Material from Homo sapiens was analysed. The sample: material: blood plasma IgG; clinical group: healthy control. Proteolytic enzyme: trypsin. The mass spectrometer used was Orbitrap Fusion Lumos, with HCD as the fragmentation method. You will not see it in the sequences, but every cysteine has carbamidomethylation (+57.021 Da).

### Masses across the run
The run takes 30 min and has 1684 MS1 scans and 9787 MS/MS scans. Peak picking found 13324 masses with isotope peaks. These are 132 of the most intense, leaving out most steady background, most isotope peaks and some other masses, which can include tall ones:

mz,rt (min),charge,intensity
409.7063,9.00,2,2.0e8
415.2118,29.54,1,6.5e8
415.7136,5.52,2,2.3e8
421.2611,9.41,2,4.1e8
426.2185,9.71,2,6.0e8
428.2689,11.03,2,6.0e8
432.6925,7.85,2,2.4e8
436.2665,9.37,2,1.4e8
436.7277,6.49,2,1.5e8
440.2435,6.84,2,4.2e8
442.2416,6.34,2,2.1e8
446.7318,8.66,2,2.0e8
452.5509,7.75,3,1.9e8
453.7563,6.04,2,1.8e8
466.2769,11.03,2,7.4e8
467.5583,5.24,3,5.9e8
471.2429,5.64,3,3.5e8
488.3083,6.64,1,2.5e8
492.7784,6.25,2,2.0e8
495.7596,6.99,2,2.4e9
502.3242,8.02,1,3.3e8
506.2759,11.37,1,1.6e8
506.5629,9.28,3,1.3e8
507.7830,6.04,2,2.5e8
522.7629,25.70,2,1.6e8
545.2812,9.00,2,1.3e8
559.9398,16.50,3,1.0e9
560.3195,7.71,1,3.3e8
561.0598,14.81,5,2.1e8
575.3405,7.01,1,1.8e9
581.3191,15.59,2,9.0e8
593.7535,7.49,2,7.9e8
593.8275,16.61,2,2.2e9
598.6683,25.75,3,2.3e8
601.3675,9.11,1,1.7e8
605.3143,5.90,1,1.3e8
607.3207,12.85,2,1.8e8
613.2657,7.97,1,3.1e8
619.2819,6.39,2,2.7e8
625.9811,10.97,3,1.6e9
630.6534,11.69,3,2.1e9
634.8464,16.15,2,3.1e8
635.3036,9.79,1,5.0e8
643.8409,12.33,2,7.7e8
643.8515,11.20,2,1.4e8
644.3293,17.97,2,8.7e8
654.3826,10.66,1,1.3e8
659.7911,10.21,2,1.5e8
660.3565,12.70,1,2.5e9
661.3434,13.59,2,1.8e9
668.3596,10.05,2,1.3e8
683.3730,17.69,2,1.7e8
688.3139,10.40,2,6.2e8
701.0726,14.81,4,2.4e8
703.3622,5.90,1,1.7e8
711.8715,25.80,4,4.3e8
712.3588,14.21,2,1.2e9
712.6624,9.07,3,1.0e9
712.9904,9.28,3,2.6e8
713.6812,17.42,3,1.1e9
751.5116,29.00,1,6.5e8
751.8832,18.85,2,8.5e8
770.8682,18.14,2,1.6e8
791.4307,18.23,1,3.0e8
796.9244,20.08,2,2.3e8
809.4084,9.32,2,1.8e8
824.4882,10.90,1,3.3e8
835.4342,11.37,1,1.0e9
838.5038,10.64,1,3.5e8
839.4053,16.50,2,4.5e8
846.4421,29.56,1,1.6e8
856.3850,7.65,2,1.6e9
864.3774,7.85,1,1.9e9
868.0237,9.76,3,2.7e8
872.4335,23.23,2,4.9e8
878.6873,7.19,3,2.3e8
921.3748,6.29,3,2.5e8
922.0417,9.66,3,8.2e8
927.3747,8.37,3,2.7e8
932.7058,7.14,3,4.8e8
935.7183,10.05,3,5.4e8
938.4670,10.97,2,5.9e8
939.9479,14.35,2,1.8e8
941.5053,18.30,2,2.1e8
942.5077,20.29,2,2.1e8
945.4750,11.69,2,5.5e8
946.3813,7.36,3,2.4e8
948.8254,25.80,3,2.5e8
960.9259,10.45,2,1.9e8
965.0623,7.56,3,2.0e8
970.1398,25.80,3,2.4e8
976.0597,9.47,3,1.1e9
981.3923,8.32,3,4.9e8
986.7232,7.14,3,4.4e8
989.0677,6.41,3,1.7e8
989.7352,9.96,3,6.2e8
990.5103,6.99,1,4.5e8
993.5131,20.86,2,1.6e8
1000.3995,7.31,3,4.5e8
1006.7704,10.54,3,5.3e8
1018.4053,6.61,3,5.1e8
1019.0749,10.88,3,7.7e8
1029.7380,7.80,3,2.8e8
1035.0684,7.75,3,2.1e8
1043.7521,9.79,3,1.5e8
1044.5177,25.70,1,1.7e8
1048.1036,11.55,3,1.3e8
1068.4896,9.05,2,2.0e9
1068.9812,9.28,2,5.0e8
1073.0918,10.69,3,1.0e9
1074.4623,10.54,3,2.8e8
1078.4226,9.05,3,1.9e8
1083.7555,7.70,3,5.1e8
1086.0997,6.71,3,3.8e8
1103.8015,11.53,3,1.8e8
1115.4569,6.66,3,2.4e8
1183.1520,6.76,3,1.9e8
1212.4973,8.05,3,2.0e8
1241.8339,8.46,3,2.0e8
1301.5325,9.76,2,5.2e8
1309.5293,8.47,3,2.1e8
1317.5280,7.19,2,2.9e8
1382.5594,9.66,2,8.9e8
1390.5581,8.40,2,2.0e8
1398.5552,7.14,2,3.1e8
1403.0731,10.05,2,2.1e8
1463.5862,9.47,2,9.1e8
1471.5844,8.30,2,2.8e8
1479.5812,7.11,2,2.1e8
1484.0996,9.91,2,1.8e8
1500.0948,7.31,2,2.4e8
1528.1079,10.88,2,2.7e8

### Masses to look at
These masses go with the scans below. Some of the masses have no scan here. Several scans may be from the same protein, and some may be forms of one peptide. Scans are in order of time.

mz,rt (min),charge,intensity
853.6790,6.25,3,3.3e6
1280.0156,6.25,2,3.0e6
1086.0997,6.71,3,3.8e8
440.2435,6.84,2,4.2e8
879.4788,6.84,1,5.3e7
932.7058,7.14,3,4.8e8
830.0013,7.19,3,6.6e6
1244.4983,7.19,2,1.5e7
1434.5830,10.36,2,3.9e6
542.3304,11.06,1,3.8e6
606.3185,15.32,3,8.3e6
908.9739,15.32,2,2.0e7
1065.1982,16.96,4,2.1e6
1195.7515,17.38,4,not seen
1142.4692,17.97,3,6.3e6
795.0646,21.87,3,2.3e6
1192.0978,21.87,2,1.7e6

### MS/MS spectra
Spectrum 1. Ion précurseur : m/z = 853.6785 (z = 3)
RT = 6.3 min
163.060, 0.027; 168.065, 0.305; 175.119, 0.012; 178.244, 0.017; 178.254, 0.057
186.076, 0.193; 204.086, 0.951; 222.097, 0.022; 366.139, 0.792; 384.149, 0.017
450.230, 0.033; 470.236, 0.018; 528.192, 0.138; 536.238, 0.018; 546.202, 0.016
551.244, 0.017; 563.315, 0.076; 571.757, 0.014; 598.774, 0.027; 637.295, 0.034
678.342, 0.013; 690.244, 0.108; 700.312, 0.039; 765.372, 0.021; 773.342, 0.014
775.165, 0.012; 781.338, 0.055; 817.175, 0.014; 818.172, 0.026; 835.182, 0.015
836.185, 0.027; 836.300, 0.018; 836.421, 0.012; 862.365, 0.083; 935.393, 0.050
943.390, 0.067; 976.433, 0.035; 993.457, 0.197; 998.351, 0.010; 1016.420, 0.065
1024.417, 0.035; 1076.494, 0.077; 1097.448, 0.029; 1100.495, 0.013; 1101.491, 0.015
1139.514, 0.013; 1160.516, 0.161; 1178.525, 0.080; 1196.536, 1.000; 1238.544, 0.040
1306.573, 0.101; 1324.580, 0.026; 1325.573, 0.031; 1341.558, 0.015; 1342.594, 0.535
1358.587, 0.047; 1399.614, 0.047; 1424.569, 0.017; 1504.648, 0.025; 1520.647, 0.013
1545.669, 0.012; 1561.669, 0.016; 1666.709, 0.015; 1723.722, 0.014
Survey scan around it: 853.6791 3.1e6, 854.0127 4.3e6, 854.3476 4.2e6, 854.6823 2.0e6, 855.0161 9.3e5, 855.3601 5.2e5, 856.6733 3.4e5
Suggested sequence: N[Glycan:HexNAc3Hex5Fuc1]NSDISSTR
Estimated confidence: probable, 90%
From: Immunoglobulin heavy constant mu (IGHM, P01871)
Assigned peaks:
  168.065 oxonium HexNAc-2H2O
  175.119 y1
  186.076 oxonium HexNAc-H2O
  204.086 oxonium HexNAc
  366.139 oxonium HexHexNAc
  450.230 y4
  528.192 oxonium Hex2HexNAc
  563.315 y5
  598.774 Y1²⁺
  678.342 y6
  700.312 Y2²⁺
  765.372 y7
  773.342 Y2+Fuc²⁺
  781.338 Y3²⁺
  862.365 Y4²⁺
  943.390 Y5²⁺
  993.457 Y0
  1196.536 Y1
  1342.594 Y1+Fuc
  1399.614 Y2
  1545.669 Y2+Fuc
  1561.669 Y3
  1723.722 Y4

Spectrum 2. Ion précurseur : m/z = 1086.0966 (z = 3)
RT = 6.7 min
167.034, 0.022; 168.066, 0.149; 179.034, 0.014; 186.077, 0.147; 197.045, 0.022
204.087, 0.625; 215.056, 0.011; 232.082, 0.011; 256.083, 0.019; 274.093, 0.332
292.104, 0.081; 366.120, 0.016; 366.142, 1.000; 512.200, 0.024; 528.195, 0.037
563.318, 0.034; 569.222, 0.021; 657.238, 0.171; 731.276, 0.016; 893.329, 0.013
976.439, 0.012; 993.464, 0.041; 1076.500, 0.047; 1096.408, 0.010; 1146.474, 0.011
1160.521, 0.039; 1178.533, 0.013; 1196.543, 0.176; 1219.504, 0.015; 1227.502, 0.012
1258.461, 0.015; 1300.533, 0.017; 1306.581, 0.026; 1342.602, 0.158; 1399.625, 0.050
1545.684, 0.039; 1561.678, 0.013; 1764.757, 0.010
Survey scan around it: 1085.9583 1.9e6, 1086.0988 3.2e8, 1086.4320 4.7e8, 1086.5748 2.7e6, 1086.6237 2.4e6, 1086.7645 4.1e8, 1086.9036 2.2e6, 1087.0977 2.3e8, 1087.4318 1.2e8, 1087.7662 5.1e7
Suggested sequence: no peptide assigned

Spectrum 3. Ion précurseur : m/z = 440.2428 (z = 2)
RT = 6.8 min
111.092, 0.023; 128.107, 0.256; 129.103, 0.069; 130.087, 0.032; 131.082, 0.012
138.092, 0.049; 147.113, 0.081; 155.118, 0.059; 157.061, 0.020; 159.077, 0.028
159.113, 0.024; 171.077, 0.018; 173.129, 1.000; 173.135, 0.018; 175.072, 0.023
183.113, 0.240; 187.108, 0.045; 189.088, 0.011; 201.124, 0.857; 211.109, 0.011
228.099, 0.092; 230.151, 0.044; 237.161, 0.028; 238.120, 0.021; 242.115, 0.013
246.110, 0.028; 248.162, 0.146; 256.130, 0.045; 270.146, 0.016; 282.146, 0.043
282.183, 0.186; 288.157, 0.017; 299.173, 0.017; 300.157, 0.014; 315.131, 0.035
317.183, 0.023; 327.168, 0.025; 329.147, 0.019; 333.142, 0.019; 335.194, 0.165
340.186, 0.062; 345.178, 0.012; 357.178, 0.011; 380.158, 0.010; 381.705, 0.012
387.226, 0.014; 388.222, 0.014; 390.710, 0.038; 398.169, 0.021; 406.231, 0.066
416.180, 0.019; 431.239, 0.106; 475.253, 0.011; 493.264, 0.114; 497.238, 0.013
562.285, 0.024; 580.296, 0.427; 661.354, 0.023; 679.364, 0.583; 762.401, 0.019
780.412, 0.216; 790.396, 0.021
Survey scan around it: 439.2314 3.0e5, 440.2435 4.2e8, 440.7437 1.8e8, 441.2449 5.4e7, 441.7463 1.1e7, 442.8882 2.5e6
Suggested sequence: VTVSSASTK
Estimated confidence: confident, 99%
From: Immunoglobulin gamma-1 heavy chain (P0DOX5)
Assigned peaks:
  129.103 y1-H2O
  130.087 y1-NH3
  131.082 int SA-CO
  147.113 y1
  157.061 int SS-H2O
  159.077 int SA
  159.113 int VS-CO
  171.077 int ST-H2O
  173.129 a2
  175.072 int SS
  183.113 b2-H2O
  187.108 int VS
  189.088 int ST
  201.124 b2
  228.099 int SSA-H2O
  230.151 y2-H2O
  246.110 int SSA
  248.162 y2
  270.146 int TVS-H2O
  282.183 b3-H2O
  288.157 int TVS
  317.183 y3-H2O
  333.142 int SSAS
  335.194 y3
  340.186 y7²⁺
  345.178 int VSSA
  381.705 y8-H2O²⁺
  387.226 b4
  388.222 y4-H2O
  390.710 y8²⁺
  406.231 y4
  431.239 p-H2O²⁺
  475.253 y5-H2O
  493.264 y5
  562.285 y6-H2O
  580.296 y6
  661.354 y7-H2O
  679.364 y7
  762.401 y8-H2O
  780.412 y8

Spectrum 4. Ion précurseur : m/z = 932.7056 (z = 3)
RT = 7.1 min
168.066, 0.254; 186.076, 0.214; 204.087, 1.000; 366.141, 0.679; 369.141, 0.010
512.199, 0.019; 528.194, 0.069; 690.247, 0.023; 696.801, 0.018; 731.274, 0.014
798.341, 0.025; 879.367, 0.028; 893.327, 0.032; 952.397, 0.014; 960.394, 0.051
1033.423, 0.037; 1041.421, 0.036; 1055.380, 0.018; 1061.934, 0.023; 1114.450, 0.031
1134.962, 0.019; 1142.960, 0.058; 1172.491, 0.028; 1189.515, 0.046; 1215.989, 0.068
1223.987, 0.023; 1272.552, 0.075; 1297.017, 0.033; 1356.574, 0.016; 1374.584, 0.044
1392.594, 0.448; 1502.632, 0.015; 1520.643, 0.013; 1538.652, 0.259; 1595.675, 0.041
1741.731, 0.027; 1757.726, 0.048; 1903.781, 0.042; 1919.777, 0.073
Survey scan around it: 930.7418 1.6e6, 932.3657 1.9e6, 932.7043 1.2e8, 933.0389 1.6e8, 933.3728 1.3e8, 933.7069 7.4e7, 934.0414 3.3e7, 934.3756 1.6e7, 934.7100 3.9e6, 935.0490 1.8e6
Suggested sequence: no confident match

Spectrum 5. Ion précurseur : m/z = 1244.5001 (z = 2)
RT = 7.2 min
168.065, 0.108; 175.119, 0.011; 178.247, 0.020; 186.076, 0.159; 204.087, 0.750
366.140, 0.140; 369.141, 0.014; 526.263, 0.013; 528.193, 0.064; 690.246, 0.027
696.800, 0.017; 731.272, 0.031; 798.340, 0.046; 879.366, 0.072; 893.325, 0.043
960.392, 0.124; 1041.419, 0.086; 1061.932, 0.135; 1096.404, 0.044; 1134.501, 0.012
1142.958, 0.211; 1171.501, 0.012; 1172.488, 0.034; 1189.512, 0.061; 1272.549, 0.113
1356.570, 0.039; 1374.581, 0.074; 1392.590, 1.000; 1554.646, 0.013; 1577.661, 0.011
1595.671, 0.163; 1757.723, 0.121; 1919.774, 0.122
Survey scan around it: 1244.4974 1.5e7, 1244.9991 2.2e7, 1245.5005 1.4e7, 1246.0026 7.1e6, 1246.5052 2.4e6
Suggested sequence: EEQYN[Glycan:HexNAc4Hex3]STYR
Estimated confidence: probable, 90%
From: Immunoglobulin gamma-1 heavy chain (P0DOX5) (or a close relative)
Assigned peaks:
  168.065 oxonium HexNAc-2H2O
  175.119 y1
  186.076 oxonium HexNAc-H2O
  204.087 oxonium HexNAc
  366.140 oxonium HexHexNAc
  369.141 b3-H2O
  526.263 y4
  528.193 oxonium Hex2HexNAc
  696.800 Y1²⁺
  798.340 Y2²⁺
  879.366 Y3²⁺
  960.392 Y4²⁺
  1041.419 Y5²⁺
  1189.512 Y0
  1392.590 Y1
  1595.671 Y2
  1757.723 Y3
  1919.774 Y4

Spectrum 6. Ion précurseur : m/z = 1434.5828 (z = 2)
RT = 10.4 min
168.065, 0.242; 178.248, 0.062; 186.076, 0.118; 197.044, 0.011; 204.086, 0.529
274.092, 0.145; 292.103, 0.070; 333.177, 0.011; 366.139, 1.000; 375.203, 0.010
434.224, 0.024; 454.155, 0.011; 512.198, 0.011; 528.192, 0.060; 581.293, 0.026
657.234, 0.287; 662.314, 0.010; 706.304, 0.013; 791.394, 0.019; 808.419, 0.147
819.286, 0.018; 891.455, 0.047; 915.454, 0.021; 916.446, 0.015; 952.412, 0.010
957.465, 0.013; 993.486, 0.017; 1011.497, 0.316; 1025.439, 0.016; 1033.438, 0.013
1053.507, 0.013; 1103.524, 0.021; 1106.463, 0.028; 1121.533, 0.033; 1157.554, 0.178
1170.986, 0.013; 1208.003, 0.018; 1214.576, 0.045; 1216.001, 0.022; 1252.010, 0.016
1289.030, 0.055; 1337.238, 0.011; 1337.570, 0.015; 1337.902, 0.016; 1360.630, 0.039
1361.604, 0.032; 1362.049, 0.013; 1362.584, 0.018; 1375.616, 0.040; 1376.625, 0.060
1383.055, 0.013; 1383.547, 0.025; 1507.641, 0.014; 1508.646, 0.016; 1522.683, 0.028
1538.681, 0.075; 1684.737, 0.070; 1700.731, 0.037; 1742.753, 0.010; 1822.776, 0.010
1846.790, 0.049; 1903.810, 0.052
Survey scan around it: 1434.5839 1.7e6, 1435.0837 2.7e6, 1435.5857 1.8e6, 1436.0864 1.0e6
Suggested sequence: no reliable match

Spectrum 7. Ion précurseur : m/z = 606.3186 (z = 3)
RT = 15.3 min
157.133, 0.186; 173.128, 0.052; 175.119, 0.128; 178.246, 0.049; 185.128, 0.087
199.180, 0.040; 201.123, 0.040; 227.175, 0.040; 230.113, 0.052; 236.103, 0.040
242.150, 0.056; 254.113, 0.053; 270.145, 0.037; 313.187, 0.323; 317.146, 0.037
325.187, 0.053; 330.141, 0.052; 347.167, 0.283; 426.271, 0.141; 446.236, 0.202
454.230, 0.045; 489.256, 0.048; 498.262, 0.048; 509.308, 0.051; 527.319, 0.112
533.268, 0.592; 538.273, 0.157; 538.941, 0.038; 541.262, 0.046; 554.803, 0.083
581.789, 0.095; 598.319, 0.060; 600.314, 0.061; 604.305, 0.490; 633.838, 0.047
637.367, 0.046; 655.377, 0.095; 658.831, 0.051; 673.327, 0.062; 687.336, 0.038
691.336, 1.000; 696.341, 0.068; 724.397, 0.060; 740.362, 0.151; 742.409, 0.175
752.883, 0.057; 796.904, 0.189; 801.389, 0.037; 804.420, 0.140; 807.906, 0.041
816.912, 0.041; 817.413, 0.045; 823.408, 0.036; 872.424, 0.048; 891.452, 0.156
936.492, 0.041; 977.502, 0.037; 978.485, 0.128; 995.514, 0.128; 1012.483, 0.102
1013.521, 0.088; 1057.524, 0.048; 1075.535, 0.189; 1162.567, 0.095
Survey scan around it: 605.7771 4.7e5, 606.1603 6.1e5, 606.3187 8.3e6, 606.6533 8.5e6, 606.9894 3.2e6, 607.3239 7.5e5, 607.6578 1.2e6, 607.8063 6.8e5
Suggested sequence: AIQLTQSPSSLSASVGDR
Estimated confidence: confident, 99%
From: Immunoglobulin kappa variable 1D-13 (IGKV1D-13, A0A0B4J2D9)
Assigned peaks:
  157.133 a2
  173.128 int SL-CO
  175.119 y1
  185.128 b2
  201.123 int SL
  230.113 int TQ
  242.150 int IQ
  313.187 b3
  317.146 int TQS
  330.141 y3-NH3
  347.167 y3
  426.271 b4
  446.236 y4
  509.308 b5-H2O
  527.319 b5
  533.268 y5
  538.273 y11²⁺
  581.789 y12²⁺
  600.314 p-H2O³⁺
  604.305 y6
  637.367 b6-H2O
  655.377 b6
  673.327 y7-H2O
  687.336 y14-H2O²⁺
  691.336 y7
  696.341 y14²⁺
  724.397 b7-H2O
  742.409 b7
  752.883 y15²⁺
  804.420 y8
  807.906 y16-H2O²⁺
  816.912 y16²⁺
  817.413 y16²⁺ iso1
  891.452 y9
  978.485 y10
  995.514 b10-H2O
  1013.521 b10
  1057.524 y11-H2O
  1075.535 y11
  1162.567 y12

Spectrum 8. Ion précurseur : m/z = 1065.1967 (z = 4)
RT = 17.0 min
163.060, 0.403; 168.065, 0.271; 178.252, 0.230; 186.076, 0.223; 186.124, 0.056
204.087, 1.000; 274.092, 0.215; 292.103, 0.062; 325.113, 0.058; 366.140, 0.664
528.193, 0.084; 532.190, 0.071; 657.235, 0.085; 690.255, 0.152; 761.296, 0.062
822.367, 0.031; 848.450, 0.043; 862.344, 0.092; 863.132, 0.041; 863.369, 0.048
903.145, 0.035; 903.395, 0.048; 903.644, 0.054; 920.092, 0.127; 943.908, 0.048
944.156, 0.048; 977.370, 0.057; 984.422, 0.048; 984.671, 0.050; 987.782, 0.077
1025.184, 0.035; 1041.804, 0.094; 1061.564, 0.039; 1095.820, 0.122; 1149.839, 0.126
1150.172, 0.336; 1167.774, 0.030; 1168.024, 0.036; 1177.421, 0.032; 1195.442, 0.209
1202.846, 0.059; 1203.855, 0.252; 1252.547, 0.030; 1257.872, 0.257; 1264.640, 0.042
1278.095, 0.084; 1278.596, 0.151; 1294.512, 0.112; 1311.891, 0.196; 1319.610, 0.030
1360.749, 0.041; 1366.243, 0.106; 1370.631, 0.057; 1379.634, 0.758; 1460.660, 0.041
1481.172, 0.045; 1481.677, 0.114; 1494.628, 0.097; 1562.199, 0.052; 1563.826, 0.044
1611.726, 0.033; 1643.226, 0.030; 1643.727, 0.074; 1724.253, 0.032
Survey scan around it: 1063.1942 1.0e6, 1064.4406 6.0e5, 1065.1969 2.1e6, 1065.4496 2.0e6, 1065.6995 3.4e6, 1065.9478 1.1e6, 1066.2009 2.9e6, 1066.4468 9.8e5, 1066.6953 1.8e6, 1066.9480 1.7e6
Suggested sequence: none found

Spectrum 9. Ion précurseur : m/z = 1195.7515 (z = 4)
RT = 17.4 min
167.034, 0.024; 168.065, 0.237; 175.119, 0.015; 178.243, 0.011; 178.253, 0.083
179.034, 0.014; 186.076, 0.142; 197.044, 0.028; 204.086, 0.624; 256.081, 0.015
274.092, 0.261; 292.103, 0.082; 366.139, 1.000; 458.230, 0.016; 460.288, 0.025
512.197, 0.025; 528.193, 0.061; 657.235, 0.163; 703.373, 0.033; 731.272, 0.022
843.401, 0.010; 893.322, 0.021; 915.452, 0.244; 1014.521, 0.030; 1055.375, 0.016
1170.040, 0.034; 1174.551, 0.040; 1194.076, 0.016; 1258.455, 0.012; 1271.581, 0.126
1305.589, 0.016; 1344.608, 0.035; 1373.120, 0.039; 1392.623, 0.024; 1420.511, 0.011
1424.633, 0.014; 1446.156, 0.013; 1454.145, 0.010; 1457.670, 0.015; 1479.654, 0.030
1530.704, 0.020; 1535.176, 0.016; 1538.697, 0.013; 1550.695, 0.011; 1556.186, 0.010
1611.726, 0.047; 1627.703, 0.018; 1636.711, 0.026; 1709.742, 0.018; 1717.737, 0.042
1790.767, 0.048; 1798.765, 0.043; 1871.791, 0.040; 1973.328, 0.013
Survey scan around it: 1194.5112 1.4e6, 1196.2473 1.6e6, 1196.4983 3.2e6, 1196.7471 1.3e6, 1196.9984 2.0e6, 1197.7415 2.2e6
Suggested sequence: GLTFQQNASSMCVPDQDTAIR carrying about 2441 Da of N-glycan of unsettled composition
Estimated confidence: probable, 90%
From: Immunoglobulin heavy constant mu (IGHM, P01871) (or a close relative)
Assigned peaks:
  168.065 oxonium HexNAc-2H2O
  175.119 y1
  186.076 oxonium HexNAc-H2O
  204.086 oxonium HexNAc
  274.092 oxonium NeuAc-H2O
  292.103 oxonium NeuAc
  366.139 oxonium HexHexNAc
  458.230 y8²⁺
  460.288 y4
  528.193 oxonium Hex2HexNAc
  657.235 oxonium HexHexNAcNeuAc
  703.373 y6
  843.401 b8-NH3
  915.452 y8
  1014.521 y9
  1170.040 Y0²⁺
  1174.551 y10
  1271.581 Y1²⁺
  1305.589 y11
  1373.120 Y2²⁺
  1392.623 y12
  1424.633 b13
  1454.145 Y3²⁺
  1479.654 y13
  1535.176 Y4²⁺
  1550.695 y14
  1636.711 b15

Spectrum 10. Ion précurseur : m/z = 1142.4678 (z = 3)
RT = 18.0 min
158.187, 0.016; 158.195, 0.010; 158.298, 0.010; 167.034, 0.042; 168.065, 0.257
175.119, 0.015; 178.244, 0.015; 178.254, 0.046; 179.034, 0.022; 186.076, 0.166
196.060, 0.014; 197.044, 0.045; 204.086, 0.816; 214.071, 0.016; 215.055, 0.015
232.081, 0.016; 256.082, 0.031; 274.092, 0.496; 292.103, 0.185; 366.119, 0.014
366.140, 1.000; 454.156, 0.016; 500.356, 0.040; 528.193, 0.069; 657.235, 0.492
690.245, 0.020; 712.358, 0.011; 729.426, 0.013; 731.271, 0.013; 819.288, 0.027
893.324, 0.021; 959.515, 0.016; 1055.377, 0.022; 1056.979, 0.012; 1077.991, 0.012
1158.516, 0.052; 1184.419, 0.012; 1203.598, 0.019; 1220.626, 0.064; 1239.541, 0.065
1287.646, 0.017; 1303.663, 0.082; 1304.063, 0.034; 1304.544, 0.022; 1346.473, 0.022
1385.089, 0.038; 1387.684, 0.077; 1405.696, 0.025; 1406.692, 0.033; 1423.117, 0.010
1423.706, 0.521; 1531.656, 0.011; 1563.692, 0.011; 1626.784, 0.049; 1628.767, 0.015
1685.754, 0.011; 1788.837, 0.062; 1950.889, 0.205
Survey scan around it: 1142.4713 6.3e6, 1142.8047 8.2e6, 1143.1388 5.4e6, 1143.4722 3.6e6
Suggested sequence: N[Glycan:HexNAc4Hex5NeuAc2]FTENDLLVR
Estimated confidence: probable, 90%
From: Prothrombin (F2, P00734)
Assigned peaks:
  168.065 oxonium HexNAc-2H2O
  175.119 y1
  186.076 oxonium HexNAc-H2O
  204.086 oxonium HexNAc
  274.092 oxonium NeuAc-H2O
  292.103 oxonium NeuAc
  366.140 oxonium HexHexNAc
  500.356 y4
  528.193 oxonium Hex2HexNAc
  657.235 oxonium HexHexNAcNeuAc
  712.358 Y1²⁺
  729.426 y6
  959.515 y8
  1056.979 Y5²⁺
  1220.626 Y0
  1423.706 Y1
  1626.784 Y2
  1788.837 Y3
  1950.889 Y4

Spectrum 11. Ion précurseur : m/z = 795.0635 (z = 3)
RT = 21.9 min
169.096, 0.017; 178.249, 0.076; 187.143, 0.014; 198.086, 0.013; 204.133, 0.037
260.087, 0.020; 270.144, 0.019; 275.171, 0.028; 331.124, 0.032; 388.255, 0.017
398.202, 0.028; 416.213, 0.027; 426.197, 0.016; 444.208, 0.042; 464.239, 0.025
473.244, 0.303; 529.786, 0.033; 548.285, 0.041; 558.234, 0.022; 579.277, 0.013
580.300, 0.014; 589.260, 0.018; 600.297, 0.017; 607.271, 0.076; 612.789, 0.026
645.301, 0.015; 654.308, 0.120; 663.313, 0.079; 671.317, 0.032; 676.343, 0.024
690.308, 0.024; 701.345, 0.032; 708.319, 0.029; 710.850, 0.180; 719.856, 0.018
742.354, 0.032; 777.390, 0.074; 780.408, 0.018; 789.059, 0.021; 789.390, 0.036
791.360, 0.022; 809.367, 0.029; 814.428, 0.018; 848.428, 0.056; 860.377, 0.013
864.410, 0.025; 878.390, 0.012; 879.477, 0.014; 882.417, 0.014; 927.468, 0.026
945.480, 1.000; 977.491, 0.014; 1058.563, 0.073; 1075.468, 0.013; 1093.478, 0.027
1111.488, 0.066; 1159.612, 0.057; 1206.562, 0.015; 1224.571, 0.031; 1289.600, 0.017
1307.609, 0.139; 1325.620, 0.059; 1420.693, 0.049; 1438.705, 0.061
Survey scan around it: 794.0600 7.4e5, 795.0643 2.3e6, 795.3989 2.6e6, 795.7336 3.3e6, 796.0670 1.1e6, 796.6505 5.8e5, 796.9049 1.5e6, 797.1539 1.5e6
Suggested sequence: ASGDLYTTSSQLTLPATQCLAGK
Estimated confidence: confident, 99%
From: Immunoglobulin heavy constant alpha 1 (IGHA1, P01876)
Assigned peaks:
  169.096 int PA
  198.086 b3-H2O
  204.133 y2
  260.087 int SGD
  270.144 int PAT
  275.171 y3
  331.124 b4
  388.255 y4
  398.202 int PATQ
  416.213 a5
  426.197 b5-H2O
  444.208 b5
  464.239 y9-H2O²⁺
  473.244 y9²⁺
  529.786 y10²⁺
  548.285 y5
  558.234 int PATQC
  579.277 a6
  589.260 b6-H2O
  607.271 b6
  671.317 int PATQCL
  676.343 y6
  690.308 b7-H2O
  708.319 b7
  777.390 y7
  789.059 p-H2O³⁺
  789.390 p-NH3³⁺
  791.360 b8-H2O
  809.367 b8
  848.428 y8
  878.390 b9-H2O
  927.468 y9-H2O
  945.480 y9
  1058.563 y10
  1093.478 b11-H2O
  1111.488 b11
  1159.612 y11
  1206.562 b12-H2O
  1224.571 b12
  1307.609 b13-H2O
  1325.620 b13
  1420.693 b14-H2O
  1438.705 b14

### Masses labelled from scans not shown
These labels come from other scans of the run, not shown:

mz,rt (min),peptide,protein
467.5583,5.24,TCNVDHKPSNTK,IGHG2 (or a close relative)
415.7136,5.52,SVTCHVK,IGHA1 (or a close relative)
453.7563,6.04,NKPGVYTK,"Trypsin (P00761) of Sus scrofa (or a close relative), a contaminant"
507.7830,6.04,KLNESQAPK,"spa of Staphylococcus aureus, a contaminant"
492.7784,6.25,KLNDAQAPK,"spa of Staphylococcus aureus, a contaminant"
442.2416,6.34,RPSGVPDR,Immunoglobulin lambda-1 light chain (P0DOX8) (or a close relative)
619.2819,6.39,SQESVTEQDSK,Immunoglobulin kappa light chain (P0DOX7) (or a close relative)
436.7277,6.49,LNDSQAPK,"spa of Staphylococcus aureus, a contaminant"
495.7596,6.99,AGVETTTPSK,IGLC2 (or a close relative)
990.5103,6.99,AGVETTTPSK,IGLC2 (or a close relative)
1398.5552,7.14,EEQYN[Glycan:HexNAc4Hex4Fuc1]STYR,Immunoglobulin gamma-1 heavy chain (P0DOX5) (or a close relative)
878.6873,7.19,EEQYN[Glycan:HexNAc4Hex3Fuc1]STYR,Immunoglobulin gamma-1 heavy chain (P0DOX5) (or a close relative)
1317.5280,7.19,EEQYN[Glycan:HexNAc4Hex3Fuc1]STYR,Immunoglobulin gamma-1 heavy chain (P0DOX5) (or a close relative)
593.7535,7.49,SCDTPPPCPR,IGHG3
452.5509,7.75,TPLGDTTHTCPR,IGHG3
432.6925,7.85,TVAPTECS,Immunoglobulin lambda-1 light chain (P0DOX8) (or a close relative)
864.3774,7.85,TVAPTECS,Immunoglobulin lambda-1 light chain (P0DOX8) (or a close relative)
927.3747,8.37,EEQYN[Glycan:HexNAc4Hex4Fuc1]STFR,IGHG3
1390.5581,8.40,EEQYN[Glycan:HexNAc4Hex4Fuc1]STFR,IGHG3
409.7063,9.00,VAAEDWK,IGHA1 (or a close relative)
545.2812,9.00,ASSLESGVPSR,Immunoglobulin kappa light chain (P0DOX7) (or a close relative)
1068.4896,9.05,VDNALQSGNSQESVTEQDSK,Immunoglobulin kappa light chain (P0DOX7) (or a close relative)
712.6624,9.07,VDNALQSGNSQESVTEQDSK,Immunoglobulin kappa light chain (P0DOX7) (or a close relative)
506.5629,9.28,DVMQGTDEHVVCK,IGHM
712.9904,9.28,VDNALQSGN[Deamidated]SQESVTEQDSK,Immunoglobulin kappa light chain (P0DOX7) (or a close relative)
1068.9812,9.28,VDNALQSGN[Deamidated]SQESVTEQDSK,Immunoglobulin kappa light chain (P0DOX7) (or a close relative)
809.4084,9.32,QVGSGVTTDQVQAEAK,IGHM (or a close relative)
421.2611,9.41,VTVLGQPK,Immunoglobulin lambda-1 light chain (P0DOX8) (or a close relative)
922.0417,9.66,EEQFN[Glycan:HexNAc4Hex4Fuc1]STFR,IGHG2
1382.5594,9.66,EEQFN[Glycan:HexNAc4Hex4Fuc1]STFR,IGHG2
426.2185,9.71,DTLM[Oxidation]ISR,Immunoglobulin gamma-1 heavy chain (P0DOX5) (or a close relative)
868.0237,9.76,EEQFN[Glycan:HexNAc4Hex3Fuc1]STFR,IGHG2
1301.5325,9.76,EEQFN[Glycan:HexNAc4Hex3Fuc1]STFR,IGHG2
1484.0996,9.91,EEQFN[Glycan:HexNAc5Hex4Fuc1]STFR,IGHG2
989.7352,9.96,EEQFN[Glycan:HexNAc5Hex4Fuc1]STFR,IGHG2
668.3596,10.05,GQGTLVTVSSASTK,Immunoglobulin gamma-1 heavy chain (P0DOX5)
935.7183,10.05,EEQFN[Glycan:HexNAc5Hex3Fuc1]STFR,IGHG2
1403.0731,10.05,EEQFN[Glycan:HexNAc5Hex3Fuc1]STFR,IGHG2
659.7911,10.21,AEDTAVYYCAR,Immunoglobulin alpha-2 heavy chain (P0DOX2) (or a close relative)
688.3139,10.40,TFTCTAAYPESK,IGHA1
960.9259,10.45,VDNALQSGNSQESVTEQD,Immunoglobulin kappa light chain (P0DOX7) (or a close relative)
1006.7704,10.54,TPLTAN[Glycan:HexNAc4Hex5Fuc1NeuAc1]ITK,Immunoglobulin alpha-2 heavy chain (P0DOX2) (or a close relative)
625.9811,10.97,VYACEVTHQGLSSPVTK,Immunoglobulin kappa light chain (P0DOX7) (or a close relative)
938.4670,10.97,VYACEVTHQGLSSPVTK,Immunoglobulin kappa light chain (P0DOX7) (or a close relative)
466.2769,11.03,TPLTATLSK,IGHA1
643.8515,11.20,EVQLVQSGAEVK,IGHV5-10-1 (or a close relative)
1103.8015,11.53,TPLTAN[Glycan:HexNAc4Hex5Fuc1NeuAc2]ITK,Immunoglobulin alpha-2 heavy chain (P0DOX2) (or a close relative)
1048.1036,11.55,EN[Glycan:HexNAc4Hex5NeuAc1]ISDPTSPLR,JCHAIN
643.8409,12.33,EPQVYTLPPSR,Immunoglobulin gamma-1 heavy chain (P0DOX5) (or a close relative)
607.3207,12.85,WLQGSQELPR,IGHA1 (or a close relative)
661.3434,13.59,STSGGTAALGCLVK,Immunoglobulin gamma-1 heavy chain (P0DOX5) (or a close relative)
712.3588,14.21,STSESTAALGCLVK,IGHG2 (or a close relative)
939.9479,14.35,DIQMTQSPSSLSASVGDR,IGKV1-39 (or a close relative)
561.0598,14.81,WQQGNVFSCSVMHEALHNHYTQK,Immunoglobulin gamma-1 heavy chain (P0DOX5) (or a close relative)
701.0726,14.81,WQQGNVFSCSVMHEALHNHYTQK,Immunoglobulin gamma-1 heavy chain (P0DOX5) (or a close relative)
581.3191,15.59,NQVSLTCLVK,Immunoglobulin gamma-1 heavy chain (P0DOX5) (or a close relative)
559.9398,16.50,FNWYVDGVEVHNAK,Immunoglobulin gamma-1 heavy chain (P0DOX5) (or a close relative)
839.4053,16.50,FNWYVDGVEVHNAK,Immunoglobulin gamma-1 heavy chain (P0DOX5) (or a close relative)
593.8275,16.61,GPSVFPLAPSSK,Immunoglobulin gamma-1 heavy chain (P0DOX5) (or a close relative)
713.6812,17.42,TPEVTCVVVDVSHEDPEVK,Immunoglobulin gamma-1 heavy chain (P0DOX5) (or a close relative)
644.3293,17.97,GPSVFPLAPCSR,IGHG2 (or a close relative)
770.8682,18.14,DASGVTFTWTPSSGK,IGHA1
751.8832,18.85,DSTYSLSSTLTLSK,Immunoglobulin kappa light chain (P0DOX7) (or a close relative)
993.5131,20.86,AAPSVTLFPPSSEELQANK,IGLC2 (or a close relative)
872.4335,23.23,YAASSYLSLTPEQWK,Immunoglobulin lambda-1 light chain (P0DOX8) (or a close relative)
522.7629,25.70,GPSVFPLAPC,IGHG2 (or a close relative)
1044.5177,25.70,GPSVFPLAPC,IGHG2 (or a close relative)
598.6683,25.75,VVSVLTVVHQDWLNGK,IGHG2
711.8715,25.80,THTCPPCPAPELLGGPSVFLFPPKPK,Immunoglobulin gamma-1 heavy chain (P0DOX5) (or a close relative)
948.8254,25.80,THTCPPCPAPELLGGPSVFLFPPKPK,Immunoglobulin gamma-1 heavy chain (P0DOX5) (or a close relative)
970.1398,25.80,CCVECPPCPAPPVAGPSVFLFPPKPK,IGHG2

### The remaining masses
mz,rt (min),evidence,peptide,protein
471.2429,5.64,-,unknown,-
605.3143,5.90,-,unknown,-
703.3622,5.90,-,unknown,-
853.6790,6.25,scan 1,N[Glycan:HexNAc3Hex5Fuc1]NSDISSTR,IGHM
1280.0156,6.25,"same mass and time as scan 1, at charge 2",N[Glycan:HexNAc3Hex5Fuc1]NSDISSTR,IGHM
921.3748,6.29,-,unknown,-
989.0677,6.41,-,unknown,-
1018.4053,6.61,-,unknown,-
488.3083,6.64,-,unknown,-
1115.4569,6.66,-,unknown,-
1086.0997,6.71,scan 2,unknown,-
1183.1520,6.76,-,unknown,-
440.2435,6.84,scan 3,VTVSSASTK,Immunoglobulin gamma-1 heavy chain (P0DOX5)
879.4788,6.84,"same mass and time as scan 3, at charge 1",VTVSSASTK,Immunoglobulin gamma-1 heavy chain (P0DOX5)
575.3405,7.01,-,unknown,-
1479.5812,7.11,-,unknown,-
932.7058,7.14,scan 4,unknown,-
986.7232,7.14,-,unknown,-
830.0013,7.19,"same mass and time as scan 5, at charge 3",EEQYN[Glycan:HexNAc4Hex3]STYR,Immunoglobulin gamma-1 heavy chain (P0DOX5) (or a close relative)
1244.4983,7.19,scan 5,EEQYN[Glycan:HexNAc4Hex3]STYR,Immunoglobulin gamma-1 heavy chain (P0DOX5) (or a close relative)
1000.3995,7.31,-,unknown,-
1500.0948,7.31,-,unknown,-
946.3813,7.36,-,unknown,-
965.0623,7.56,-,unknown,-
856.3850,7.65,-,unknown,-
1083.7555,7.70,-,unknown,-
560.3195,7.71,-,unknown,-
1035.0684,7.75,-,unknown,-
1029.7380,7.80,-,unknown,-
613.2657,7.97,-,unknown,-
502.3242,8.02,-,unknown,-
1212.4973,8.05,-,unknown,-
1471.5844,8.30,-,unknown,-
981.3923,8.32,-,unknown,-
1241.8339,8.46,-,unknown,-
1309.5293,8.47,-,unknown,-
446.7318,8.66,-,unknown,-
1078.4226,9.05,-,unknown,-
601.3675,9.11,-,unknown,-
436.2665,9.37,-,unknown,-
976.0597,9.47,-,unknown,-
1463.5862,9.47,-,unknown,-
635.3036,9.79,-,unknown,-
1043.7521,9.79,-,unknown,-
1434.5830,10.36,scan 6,unknown,-
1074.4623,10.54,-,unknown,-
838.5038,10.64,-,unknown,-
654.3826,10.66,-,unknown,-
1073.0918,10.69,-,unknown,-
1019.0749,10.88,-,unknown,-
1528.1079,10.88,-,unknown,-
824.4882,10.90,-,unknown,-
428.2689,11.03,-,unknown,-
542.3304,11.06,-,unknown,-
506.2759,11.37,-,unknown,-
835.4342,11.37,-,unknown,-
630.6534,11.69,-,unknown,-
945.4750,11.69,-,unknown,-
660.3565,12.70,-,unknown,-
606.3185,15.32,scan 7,AIQLTQSPSSLSASVGDR,IGKV1D-13
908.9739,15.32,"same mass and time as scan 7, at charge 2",AIQLTQSPSSLSASVGDR,IGKV1D-13
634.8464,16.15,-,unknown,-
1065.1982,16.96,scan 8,unknown,-
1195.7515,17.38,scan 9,GLTFQQNASSMCVPDQDTAIR carrying about 2441 Da of N-glycan of unsettled composition,IGHM (or a close relative)
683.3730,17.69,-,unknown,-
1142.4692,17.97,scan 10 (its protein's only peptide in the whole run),N[Glycan:HexNAc4Hex5NeuAc2]FTENDLLVR,F2 (rests on one peptide)
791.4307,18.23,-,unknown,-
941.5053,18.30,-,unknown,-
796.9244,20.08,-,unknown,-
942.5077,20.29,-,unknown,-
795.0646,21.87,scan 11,ASGDLYTTSSQLTLPATQCLAGK,IGHA1
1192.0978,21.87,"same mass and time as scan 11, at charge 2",ASGDLYTTSSQLTLPATQCLAGK,IGHA1
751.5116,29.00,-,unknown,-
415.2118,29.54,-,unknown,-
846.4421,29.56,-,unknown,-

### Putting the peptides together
- Scans 1 and 9: 2 peptides of Immunoglobulin heavy constant mu (IGHM, P01871). These scans cover residues 46-54 and 203-223 of its 474 residues. 1 of the peptides could also come from a close relative.
- Scans 3 and 5: 2 peptides of Immunoglobulin gamma-1 heavy chain (P0DOX5). These scans cover residues 115-123 and 295-303 of its 449 residues. 1 of the peptides could also come from a close relative.